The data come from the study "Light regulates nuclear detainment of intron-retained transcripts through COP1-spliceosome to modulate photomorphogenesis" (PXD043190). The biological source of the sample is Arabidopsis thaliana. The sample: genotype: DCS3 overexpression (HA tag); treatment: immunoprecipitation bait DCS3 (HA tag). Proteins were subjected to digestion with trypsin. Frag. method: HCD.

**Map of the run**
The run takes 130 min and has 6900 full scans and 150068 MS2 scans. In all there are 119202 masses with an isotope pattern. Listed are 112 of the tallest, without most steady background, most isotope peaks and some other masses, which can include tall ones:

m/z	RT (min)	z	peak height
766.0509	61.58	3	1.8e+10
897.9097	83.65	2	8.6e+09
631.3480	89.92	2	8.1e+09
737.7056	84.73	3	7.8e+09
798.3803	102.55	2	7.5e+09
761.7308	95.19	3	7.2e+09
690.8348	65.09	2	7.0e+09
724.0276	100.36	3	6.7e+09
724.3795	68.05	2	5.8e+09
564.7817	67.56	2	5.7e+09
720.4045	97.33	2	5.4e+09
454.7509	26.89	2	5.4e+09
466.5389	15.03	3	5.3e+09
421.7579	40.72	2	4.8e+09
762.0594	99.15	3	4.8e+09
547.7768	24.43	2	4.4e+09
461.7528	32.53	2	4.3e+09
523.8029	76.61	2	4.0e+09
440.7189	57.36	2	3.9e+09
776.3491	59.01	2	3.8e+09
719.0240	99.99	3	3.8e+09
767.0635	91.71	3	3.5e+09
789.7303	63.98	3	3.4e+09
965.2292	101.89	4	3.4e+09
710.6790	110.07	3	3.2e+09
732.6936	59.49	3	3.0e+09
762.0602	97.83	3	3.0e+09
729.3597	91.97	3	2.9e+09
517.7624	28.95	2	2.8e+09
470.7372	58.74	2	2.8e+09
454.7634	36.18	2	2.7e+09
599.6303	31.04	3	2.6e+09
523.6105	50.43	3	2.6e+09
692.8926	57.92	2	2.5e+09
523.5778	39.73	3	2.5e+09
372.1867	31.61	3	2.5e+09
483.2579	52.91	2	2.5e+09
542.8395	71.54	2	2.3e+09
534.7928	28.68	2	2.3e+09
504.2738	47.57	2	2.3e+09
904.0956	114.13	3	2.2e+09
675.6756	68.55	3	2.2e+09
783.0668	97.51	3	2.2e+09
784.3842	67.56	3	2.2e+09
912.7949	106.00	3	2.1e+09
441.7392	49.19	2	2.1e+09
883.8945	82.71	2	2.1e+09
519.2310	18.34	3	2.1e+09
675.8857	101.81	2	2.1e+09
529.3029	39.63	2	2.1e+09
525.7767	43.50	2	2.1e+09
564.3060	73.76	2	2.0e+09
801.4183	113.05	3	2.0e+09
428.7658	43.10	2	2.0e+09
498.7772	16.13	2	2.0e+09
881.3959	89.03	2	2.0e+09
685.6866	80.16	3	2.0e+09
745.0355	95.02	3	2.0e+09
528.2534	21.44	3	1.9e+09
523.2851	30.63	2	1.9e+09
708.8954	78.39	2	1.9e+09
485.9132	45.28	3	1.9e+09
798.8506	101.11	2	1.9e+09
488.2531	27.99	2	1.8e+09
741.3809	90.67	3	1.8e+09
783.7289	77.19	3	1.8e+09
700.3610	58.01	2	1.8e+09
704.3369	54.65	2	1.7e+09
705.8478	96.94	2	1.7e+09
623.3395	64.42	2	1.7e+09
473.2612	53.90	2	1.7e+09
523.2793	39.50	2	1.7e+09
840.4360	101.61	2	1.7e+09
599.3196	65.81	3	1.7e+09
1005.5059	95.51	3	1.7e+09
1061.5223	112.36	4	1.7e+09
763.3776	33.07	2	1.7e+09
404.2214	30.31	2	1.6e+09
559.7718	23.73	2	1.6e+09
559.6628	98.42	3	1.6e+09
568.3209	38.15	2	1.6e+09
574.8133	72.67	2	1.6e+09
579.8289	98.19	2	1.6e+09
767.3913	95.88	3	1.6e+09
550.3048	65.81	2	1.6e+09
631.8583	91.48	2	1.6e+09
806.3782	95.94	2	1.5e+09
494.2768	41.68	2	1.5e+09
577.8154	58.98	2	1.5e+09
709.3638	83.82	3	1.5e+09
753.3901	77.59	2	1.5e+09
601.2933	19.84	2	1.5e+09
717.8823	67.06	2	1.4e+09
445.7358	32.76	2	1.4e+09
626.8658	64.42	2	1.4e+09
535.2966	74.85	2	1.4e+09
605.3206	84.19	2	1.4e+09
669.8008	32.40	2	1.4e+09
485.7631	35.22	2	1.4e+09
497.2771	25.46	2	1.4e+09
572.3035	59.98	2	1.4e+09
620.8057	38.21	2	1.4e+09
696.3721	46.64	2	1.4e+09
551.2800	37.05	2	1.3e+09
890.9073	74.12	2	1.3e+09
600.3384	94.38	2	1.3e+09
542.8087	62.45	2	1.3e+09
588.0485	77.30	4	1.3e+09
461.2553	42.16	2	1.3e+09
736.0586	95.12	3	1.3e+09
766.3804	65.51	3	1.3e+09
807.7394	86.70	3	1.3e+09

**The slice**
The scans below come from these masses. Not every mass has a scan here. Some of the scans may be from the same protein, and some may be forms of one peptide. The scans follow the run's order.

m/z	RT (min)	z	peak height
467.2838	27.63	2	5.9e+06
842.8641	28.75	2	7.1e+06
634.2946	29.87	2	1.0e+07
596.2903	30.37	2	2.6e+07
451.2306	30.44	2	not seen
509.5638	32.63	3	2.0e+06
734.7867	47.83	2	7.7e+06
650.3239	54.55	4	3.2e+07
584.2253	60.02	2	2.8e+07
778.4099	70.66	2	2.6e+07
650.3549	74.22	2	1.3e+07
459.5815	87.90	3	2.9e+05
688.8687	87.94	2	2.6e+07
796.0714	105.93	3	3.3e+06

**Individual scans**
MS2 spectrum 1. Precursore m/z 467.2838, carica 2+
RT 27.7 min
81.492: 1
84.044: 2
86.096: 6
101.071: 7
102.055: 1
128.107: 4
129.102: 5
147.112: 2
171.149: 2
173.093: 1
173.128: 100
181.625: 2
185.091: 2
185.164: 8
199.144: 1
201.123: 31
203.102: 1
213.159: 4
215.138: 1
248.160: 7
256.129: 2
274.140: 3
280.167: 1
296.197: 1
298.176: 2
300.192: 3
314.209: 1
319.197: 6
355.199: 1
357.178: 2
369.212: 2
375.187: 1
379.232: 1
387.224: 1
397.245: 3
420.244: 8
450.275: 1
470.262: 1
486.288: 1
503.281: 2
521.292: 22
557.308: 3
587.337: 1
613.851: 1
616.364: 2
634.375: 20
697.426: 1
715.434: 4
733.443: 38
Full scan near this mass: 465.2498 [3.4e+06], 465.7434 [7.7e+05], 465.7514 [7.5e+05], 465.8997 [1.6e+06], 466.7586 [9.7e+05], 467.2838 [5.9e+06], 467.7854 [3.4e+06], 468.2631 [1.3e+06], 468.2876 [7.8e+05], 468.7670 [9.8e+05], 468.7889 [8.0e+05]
Putative IDs:
- TVVITTATK - 99%
Source protein: RRM domain-containing protein (At2g46780, A0A384KJJ8)
What each peak is:
  147.112 y1
  248.160 y2
  319.197 y3
  420.244 y4
  521.292 y5
  634.375 y6
  733.443 y7
  201.123 b2
  300.192 b3
  129.102 y1-H2O
  503.281 y5-H2O
  616.364 y6-H2O
  715.434 y7-H2O
  173.128 a2
  171.149 int VV-CO
  173.093 int TA
  185.091 int TT-H2O
  185.164 int VI-CO
  199.144 int VV
  203.102 int TT
  213.159 int VI
  215.138 int IT
  256.129 int TTA-H2O
  274.140 int TTA
  296.197 int VIT-H2O
  314.209 int VIT
  375.187 int TTAT
  387.224 int ITTA
  86.096 imm(L/I)

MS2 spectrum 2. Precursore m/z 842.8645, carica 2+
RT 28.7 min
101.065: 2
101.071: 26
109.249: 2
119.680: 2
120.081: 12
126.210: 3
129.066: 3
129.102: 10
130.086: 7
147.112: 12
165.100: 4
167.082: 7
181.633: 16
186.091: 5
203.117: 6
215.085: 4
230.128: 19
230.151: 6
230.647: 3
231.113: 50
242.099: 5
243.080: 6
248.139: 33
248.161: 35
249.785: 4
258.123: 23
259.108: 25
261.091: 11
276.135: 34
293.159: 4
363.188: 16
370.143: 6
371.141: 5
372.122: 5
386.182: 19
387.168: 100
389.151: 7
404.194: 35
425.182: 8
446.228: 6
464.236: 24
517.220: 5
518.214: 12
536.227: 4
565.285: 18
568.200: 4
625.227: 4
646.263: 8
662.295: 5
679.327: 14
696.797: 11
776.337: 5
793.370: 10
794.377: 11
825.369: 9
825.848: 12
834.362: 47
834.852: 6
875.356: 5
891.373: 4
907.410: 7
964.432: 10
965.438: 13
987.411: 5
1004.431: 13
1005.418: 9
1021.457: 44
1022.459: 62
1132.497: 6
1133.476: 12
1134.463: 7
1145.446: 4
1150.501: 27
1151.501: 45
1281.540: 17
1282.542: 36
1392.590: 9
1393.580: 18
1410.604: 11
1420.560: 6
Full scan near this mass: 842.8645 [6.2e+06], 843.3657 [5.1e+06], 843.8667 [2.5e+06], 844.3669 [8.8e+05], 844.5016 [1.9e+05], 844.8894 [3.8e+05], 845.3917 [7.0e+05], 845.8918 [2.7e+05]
Putative IDs:
- QFQMEGGNNNTTDTK - 99%
Source protein: RRM domain-containing protein (At2g46780, A0A384KJJ8)
What each peak is:
  147.112 y1
  248.161 y2
  363.188 y3
  464.236 y4
  565.285 y5
  679.327 y6
  793.370 y7
  907.410 y8
  964.432 y9
  1021.457 y10
  1150.501 y11
  1281.540 y12
  276.135 b2
  404.194 b3
  129.102 y1-H2O
  130.086 y1-NH3
  230.151 y2-H2O
  446.228 y4-H2O
  662.295 y6-NH3
  776.337 y7-NH3
  1004.431 y10-NH3
  1132.497 y11-H2O
  1133.476 y11-NH3
  258.123 b2-H2O
  259.108 b2-NH3
  386.182 b3-H2O
  387.168 b3-NH3
  517.220 b4-H2O
  646.263 b5-H2O
  101.071 a1
  248.139 a2
  243.080 int ME-H2O
  261.091 int ME
  371.141 int QME-H2O
  389.151 int QME
  120.081 imm(F)
  794.377 y7 iso1

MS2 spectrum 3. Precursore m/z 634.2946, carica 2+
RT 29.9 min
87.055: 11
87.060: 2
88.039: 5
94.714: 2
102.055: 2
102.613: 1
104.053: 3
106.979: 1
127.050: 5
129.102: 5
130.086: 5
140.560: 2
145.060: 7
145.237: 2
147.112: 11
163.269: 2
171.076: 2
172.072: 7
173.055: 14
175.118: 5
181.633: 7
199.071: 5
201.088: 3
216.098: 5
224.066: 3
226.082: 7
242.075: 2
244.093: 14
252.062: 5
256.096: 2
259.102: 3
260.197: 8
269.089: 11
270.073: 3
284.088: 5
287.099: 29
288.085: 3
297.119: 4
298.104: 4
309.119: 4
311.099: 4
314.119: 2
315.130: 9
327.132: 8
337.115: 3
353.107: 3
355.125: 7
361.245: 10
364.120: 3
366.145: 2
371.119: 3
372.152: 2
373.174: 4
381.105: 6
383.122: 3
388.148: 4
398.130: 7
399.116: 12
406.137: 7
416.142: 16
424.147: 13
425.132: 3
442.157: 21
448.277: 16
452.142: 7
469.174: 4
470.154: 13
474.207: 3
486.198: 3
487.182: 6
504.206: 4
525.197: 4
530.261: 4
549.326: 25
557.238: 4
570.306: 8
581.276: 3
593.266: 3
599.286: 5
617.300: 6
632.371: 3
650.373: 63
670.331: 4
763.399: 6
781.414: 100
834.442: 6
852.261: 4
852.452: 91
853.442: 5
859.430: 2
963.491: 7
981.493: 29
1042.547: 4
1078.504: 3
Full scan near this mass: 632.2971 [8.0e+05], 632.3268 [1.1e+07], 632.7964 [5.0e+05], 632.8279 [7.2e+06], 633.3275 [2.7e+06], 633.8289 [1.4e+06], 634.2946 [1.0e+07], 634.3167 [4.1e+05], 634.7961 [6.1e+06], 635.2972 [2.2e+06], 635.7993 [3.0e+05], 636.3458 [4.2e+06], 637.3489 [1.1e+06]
Putative IDs:
- DGNEAMTTSTIK - 99%
Source protein: RRM domain-containing protein (At2g46780, A0A384KJJ8)
What each peak is:
  147.112 y1
  260.197 y2
  361.245 y3
  448.277 y4
  549.326 y5
  650.373 y6
  781.414 y7
  852.452 y8
  981.493 y9
  173.055 b2
  287.099 b3
  416.142 b4
  487.182 b5
  129.102 y1-H2O
  130.086 y1-NH3
  763.399 y7-H2O
  834.442 y8-H2O
  963.491 y9-H2O
  1078.504 y10-NH3
  269.089 b3-H2O
  270.073 b3-NH3
  398.130 b4-H2O
  399.116 b4-NH3
  469.174 b5-H2O
  470.154 b5-NH3
  88.039 a1
  145.060 a2
  259.102 a3
  388.148 a4
  172.072 int GN
  201.088 int EA
  216.098 int NE-CO
  226.082 int NE-H2O
  244.093 int NE
  297.119 int NEA-H2O
  315.130 int NEA
  372.152 int GNEA
  87.055 imm(N)
  102.055 imm(E)
  104.053 imm(M)

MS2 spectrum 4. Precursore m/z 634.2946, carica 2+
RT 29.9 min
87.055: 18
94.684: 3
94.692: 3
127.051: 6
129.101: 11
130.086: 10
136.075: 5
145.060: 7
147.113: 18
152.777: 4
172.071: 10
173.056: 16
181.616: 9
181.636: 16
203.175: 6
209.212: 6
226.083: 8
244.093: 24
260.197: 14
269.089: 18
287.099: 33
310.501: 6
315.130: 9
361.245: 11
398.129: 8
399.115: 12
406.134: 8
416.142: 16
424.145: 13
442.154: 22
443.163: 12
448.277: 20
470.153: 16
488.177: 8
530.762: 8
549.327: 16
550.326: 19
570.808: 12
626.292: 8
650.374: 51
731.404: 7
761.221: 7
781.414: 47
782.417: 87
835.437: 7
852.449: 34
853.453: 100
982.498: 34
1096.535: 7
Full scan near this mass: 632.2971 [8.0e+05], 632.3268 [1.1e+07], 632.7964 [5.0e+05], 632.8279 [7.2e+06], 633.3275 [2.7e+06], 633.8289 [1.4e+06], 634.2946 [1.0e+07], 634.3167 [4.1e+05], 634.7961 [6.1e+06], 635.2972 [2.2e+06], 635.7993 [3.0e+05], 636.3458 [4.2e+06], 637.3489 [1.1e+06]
The same precursor as scan 3 and at about the same time. Shared peaks include that scan's y1, y2, y3, y4, y5, y6, y7 and y8.
Putative IDs:
- DGNEAMTTSTIK - 99%
Source protein: RRM domain-containing protein (At2g46780, A0A384KJJ8)
What each peak is:
  147.113 y1
  260.197 y2
  361.245 y3
  448.277 y4
  549.327 y5
  650.374 y6
  781.414 y7
  852.449 y8
  173.056 b2
  287.099 b3
  416.142 b4
  129.101 y1-H2O
  130.086 y1-NH3
  269.089 b3-H2O
  398.129 b4-H2O
  399.115 b4-NH3
  470.153 b5-NH3
  145.060 a2
  172.071 int GN
  226.083 int NE-H2O
  244.093 int NE
  315.130 int NEA
  87.055 imm(N)

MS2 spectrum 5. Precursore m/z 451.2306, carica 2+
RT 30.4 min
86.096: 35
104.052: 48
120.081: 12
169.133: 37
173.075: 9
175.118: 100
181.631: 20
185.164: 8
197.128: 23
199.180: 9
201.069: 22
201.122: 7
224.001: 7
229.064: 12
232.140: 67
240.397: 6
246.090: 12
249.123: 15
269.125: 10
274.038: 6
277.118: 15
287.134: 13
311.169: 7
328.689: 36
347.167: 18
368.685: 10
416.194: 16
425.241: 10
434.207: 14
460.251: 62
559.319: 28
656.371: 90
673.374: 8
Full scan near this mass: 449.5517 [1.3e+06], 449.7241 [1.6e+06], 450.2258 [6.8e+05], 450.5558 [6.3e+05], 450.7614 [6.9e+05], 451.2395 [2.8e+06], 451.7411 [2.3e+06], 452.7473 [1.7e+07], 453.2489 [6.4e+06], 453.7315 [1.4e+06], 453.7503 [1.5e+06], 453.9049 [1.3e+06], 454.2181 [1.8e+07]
Putative IDs:
- MNPVIDGR - 99%
Source protein: RRM domain-containing protein (At2g46780, A0A384KJJ8)
What each peak is:
  175.118 y1
  232.140 y2
  347.167 y3
  460.251 y4
  559.319 y5
  656.371 y6
  328.689 y6++
  246.090 b2
  229.064 b2-NH3
  169.133 int PV-CO
  197.128 int PV
  311.169 int NPV
  425.241 int PVID
  86.096 imm(L/I)
  104.052 imm(M)

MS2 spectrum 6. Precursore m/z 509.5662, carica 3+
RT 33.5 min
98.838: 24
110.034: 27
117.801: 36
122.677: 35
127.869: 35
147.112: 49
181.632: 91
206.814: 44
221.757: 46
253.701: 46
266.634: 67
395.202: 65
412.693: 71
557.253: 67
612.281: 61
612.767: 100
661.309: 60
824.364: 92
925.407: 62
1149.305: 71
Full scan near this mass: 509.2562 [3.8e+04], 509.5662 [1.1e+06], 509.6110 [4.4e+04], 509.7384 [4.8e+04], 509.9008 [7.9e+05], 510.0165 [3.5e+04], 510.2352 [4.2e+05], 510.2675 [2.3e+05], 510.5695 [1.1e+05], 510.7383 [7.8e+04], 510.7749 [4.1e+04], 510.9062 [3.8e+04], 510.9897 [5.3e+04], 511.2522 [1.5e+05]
Putative IDs:
- DGIQSTTYEHGYR - 99%
Source protein: Transmembrane 9 superfamily member 6 (TMN6, Q9C720)
What each peak is:
  395.202 y3
  266.634 y4++
  661.309 y5
  824.364 y6
  412.693 y6++
  925.407 y7
  557.253 y9++
  612.281 y10-H2O++
  612.767 y10-NH3++

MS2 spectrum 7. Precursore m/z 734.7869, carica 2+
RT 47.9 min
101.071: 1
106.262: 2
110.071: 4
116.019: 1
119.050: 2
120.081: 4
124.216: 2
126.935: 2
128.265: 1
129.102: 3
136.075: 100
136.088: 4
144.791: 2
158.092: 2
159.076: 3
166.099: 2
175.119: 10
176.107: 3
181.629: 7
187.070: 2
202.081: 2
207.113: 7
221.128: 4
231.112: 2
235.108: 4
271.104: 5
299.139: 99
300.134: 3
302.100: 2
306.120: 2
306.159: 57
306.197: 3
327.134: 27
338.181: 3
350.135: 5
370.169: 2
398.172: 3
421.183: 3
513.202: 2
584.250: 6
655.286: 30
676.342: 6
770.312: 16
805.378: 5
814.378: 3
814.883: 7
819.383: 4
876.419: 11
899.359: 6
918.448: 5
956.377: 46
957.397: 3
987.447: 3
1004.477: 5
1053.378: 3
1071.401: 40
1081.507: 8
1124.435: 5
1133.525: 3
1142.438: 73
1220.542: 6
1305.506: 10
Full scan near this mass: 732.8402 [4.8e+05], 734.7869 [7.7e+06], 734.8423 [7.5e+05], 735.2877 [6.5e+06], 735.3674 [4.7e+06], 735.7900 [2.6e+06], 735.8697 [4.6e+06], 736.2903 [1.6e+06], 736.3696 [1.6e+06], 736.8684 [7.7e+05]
Putative IDs:
- YYADGEDAYDMR - 99%
Source protein: N-terminal acetyltransferase A complex catalytic subunit NAA10 (NAA10, Q9FKI4)
What each peak is:
  175.119 y1
  306.159 y2
  421.183 y3
  584.250 y4
  655.286 y5
  770.312 y6
  899.359 y7
  956.377 y8
  1071.401 y9
  1142.438 y10
  1305.506 y11
  327.134 b2
  398.172 b3
  513.202 b4
  158.092 y1-NH3
  1124.435 y10-H2O
  299.139 a2
  159.076 int AD-CO
  187.070 int AD
  207.113 int YA-CO
  235.108 int YA
  302.100 int DGE
  350.135 int YAD
  136.075 imm(Y)

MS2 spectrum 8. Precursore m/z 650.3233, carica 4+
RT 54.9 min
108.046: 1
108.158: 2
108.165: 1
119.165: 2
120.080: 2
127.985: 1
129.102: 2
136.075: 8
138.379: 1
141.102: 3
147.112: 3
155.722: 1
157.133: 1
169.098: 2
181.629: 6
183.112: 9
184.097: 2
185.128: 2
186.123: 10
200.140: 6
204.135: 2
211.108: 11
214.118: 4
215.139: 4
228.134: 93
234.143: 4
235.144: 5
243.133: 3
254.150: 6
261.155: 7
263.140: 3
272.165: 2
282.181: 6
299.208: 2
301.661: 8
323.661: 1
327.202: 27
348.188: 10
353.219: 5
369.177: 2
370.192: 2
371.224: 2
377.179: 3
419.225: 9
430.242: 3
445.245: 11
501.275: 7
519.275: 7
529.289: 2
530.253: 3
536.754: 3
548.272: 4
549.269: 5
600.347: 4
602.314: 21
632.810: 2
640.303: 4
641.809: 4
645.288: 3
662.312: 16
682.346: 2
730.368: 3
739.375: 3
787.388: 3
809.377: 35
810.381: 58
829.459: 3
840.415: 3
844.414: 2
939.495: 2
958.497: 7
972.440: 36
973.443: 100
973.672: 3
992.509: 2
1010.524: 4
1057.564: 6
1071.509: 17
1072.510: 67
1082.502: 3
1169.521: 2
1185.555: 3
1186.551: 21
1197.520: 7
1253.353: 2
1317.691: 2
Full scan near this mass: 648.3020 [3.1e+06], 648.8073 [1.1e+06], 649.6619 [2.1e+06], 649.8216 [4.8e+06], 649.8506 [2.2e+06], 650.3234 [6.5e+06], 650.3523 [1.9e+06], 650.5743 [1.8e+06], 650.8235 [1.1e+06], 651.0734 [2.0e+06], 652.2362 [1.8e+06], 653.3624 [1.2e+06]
Putative IDs:
- LASVPSGGGGGVAVASATSGGGGGGGAPAAESK - 90%
Source protein: Large ribosomal subunit protein P2z (RPP2A, P51407)
What each peak is:
  147.112 y1
  234.143 y2
  602.314 y6
  301.661 y6++
  730.368 y8
  787.388 y9
  844.414 y10
  1072.510 y14
  536.754 y14++
  185.128 b2
  272.165 b3
  371.224 b4
  840.415 b11
  939.495 b12
  1010.524 b13
  129.102 y1-H2O
  254.150 b3-H2O
  353.219 b4-H2O
  992.509 b13-H2O
  157.133 a2

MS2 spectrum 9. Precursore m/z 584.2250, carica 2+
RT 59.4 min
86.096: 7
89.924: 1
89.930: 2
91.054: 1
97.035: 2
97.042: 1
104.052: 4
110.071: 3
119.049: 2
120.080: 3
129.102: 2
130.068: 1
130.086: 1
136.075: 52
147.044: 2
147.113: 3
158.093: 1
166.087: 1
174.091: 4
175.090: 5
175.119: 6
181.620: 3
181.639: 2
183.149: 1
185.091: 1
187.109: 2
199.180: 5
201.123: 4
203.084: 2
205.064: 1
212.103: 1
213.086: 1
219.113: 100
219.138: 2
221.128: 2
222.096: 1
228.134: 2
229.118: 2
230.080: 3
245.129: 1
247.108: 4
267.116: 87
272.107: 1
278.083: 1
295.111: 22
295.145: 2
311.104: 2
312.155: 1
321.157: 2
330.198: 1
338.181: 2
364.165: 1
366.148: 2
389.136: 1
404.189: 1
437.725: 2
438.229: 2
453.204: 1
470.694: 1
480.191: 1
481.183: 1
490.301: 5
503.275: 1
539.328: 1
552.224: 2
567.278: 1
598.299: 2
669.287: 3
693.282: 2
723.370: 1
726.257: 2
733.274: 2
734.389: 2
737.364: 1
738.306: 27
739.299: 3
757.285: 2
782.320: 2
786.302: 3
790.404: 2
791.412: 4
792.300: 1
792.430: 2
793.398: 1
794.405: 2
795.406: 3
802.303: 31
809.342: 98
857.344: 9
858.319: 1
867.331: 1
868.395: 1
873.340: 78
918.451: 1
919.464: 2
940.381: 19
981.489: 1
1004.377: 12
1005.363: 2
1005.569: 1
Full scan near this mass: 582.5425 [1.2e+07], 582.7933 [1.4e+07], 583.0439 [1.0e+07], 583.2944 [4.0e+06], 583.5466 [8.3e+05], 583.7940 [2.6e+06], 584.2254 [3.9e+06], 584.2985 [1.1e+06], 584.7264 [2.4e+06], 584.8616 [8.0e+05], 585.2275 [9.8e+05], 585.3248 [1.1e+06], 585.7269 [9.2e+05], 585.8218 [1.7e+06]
Putative IDs: unassigned

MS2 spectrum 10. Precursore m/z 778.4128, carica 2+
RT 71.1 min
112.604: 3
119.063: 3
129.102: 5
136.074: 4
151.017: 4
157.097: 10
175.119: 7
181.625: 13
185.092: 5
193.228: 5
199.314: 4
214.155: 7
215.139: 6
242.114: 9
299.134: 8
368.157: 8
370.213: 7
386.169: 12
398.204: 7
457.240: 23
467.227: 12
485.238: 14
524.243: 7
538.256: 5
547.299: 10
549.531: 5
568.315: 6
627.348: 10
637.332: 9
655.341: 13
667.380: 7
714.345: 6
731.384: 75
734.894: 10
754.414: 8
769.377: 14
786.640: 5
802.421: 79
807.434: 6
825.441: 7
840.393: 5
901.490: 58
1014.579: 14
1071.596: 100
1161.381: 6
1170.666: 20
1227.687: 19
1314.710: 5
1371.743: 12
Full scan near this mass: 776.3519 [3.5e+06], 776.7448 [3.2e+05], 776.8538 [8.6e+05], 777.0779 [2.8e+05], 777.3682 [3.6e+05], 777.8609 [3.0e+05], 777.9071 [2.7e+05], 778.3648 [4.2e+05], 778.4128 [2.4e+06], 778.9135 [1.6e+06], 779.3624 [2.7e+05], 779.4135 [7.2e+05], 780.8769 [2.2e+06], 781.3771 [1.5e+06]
Putative IDs:
- SPGSGVGLVAPSPQFR - 99%
Source protein: RRM domain-containing protein (At2g46780, A0A384KJJ8)
What each peak is:
  175.119 y1
  547.299 y4
  731.384 y6
  802.421 y7
  901.490 y8
  1014.579 y9
  1071.596 y10
  1170.666 y11
  1227.687 y12
  1314.710 y13
  1371.743 y14
  734.894 y15++
  185.092 b2
  242.114 b3
  386.169 b5
  485.238 b6
  655.341 b8
  754.414 b9
  825.441 b10
  368.157 b5-H2O
  467.227 b6-H2O
  524.243 b7-H2O
  637.332 b8-H2O
  807.434 b10-H2O
  157.097 a2
  457.240 a6
  627.348 a8
  299.134 int PGSG
  398.204 int PGSGV

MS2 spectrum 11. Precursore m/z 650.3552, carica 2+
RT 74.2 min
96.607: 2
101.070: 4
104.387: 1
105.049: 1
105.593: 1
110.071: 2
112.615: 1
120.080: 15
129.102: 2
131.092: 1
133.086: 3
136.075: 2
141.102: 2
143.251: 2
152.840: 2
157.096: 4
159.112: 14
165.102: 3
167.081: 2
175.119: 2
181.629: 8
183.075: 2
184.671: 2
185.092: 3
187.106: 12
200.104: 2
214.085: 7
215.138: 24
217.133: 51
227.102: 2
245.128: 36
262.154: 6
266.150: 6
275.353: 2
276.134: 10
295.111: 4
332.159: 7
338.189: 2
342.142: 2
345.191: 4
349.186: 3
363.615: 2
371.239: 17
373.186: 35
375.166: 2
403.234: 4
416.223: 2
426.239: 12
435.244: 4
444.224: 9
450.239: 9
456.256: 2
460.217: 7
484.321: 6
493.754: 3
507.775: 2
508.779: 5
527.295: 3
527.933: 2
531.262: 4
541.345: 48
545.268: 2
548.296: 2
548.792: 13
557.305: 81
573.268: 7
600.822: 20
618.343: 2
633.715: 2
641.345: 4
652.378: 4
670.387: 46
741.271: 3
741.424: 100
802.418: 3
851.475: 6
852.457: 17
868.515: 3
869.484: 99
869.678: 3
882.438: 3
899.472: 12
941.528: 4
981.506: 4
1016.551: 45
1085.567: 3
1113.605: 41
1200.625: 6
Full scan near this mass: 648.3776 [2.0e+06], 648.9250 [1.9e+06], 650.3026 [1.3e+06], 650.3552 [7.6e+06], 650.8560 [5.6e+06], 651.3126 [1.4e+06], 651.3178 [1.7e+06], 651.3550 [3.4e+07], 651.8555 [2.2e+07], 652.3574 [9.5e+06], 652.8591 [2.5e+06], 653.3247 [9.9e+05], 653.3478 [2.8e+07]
Putative IDs:
- VSPFQAEGLRPV - 99%
Source protein: Translocase of chloroplast 33, chloroplastic (TOC33, O23680)
What each peak is:
  215.138 y2
  371.239 y3
  484.321 y4
  541.345 y5
  670.387 y6
  741.424 y7
  869.484 y8
  435.244 y8++
  1016.551 y9
  508.779 y9++
  1113.605 y10
  557.305 y10++
  1200.625 y11
  600.822 y11++
  187.106 b2
  1085.567 b10
  652.378 y6-H2O
  851.475 y8-H2O
  852.457 y8-NH3
  426.239 y8-H2O++
  548.296 y10-H2O++
  548.792 y10-NH3++
  266.150 b3-H2O
  159.112 a2
  641.345 parent-H2O++
  157.096 int SP-CO
  167.081 int SP-H2O
  185.092 int SP
  200.104 int QA
  217.133 int PF-CO
  245.128 int PF
  276.134 int FQ
  332.159 int SPF
  373.186 int PFQ
  444.224 int PFQA
  456.256 int EGLR
  460.217 int SPFQ
  573.268 int PFQAE
  101.070 imm(Q)
  120.080 imm(F)

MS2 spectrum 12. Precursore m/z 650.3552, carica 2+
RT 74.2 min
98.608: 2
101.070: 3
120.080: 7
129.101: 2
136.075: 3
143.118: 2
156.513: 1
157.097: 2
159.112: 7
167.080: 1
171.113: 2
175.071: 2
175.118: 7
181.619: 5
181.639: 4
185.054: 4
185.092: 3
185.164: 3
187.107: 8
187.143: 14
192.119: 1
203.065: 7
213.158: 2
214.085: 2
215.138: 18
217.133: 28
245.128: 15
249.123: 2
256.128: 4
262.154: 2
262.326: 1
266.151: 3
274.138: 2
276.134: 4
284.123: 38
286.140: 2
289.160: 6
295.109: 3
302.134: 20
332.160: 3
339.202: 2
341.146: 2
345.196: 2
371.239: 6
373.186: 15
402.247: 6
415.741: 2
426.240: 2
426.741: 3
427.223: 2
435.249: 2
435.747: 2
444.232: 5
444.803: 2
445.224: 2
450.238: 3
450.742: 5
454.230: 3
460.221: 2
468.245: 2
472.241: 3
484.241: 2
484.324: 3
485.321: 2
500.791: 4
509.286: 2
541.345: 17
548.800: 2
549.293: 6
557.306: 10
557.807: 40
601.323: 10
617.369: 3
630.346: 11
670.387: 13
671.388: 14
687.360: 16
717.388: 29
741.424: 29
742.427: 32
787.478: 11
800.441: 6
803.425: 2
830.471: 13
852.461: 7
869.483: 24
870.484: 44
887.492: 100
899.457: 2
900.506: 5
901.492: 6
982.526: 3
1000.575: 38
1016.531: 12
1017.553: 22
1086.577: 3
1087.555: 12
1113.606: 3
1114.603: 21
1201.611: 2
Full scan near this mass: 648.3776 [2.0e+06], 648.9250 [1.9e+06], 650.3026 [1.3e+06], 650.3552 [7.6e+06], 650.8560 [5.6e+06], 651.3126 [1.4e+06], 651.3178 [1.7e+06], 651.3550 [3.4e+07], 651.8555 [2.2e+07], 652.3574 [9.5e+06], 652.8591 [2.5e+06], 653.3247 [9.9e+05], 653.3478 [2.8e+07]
Same precursor as scan 11 and at about the same time. Recurring here: that scan's y4, y5, y6, y7, y8, y8++, y10 and y10++.
Putative IDs:
- VSPFQAEGLRPV - 99%
Source protein: Translocase of chloroplast 33, chloroplastic (TOC33, O23680)
What each peak is:
  215.138 y2
  371.239 y3
  484.324 y4
  541.345 y5
  670.387 y6
  741.424 y7
  869.483 y8
  435.249 y8++
  1113.606 y10
  557.306 y10++
  187.107 b2
  852.461 y8-NH3
  426.240 y8-H2O++
  266.151 b3-H2O
  159.112 a2
  101.070 imm(Q)
  120.080 imm(F)
  435.747 y8++ iso1

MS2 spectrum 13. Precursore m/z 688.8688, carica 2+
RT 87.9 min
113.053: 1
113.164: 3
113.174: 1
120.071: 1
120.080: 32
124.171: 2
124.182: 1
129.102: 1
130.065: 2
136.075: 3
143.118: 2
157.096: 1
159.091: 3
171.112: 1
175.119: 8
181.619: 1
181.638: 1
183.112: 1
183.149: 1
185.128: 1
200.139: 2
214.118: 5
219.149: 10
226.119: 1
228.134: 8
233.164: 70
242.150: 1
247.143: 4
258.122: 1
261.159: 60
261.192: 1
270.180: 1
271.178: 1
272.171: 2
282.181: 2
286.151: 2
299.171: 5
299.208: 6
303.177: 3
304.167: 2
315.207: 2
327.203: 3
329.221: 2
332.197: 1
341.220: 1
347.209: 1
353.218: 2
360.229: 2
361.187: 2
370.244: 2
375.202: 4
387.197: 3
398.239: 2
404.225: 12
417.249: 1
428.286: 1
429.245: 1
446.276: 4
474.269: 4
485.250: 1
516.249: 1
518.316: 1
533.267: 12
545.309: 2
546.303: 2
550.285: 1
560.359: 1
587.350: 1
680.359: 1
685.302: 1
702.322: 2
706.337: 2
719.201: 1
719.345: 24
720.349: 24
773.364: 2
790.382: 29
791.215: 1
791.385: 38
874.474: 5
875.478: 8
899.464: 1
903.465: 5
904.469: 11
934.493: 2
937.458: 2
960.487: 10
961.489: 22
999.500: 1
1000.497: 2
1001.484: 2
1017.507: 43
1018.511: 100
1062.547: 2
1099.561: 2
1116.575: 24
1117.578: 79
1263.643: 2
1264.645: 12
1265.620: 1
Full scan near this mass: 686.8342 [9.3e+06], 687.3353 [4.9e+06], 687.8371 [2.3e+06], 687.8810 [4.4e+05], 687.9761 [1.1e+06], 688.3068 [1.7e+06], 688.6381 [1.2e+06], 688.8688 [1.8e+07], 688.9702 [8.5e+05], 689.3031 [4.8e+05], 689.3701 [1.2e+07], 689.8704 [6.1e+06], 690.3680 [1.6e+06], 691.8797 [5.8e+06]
Putative IDs:
- IFVGGLAWETQR - 99%
Source protein: RRM domain-containing protein (At2g46780, A0A384KJJ8)
What each peak is:
  175.119 y1
  303.177 y2
  404.225 y3
  533.267 y4
  719.345 y5
  790.382 y6
  903.465 y7
  960.487 y8
  1017.507 y9
  1116.575 y10
  1263.643 y11
  261.159 b2
  360.229 b3
  417.249 b4
  474.269 b5
  587.350 b6
  286.151 y2-NH3
  387.197 y3-NH3
  702.322 y5-NH3
  999.500 y9-H2O
  233.164 a2
  446.276 a5
  680.359 parent-NH3++
  129.102 int VG-CO
  143.118 int GL-CO
  157.096 int VG
  171.112 int GL
  185.128 int LA
  214.118 int VGG
  219.149 int FV-CO
  228.134 int GGL
  242.150 int GLA
  247.143 int FV
  258.122 int AW
  299.171 int GGLA
  304.167 int FVG
  327.203 int VGGL
  361.187 int FVGG
  120.080 imm(F)
  159.091 imm(W)

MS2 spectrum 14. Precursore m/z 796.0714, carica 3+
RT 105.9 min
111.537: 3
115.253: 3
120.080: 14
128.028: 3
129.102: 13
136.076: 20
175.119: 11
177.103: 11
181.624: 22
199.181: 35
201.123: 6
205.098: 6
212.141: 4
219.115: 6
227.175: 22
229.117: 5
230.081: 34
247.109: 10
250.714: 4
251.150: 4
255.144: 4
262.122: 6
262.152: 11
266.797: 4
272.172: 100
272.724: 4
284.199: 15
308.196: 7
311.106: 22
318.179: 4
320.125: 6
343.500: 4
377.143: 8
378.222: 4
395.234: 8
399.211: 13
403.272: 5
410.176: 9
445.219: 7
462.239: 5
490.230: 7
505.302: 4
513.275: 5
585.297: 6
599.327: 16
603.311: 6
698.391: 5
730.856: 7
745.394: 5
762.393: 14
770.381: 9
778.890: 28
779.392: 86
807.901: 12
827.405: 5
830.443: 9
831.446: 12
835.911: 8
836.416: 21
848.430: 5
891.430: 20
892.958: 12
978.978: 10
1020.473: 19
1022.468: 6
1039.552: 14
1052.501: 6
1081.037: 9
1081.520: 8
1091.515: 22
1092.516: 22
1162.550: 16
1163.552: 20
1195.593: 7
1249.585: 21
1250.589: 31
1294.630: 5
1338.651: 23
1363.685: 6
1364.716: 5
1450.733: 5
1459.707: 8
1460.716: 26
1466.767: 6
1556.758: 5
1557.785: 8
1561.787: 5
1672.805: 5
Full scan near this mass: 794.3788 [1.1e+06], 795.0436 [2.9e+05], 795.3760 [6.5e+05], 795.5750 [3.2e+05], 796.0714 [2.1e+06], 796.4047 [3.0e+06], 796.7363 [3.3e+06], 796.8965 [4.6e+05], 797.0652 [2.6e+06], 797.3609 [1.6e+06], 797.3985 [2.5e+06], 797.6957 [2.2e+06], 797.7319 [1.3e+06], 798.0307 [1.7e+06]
Putative IDs:
- LLGFGDLGGPPLSAAEEYSLHSR - 99%
Source protein: Appr-1-p processing enzyme family protein (At1g69340, Q94JV1)
What each peak is:
  175.119 y1
  262.152 y2
  399.211 y3
  599.327 y5
  762.393 y6
  891.430 y7
  1020.473 y8
  1091.515 y9
  1162.550 y10
  1249.585 y11
  1459.707 y13
  1556.758 y14
  778.890 y14++
  835.911 y16++
  227.175 b2
  284.199 b3
  603.311 b6
  830.443 b9
  770.381 y14-NH3++
  827.405 y16-NH3++
  585.297 b6-H2O
  698.391 b7-H2O
  199.181 a2
  308.196 int PPL
  318.179 int LGF
  320.125 int FGD
  377.143 int GFGD
  120.080 imm(F)
  136.076 imm(Y)
  1092.516 y9 iso1
  1163.552 y10 iso1
  1250.589 y11 iso1

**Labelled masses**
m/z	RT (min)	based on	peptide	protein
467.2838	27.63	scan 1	TVVITTATK	RRM domain-containing protein (A0A384KJJ8)
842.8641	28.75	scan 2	QFQMEGGNNNTTDTK	RRM domain-containing protein (A0A384KJJ8)
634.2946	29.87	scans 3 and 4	DGNEAMTTSTIK	RRM domain-containing protein (A0A384KJJ8)
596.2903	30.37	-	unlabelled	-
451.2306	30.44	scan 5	MNPVIDGR	RRM domain-containing protein (A0A384KJJ8)
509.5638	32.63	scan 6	DGIQSTTYEHGYR	TMN6
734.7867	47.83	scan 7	YYADGEDAYDMR	NAA10
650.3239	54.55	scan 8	LASVPSGGGGGVAVASATSGGGGGGGAPAAESK	RPP2A
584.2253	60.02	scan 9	unlabelled	-
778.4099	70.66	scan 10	SPGSGVGLVAPSPQFR	RRM domain-containing protein (A0A384KJJ8)
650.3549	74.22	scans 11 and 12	VSPFQAEGLRPV	TOC33
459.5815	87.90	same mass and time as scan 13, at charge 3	IFVGGLAWETQR	RRM domain-containing protein (A0A384KJJ8)
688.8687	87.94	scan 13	IFVGGLAWETQR	RRM domain-containing protein (A0A384KJJ8)
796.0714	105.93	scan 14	LLGFGDLGGPPLSAAEEYSLHSR	Appr-1-p processing enzyme family protein (Q94JV1)

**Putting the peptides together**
- Scans 1, 2, 3, 4, 5, 10 and 13: 6 peptides of RRM domain-containing protein (At2g46780, A0A384KJJ8). These scans cover residues 6-20, 24-35, 83-90, 119-134, 304-312 and 322-333 of its 336 residues.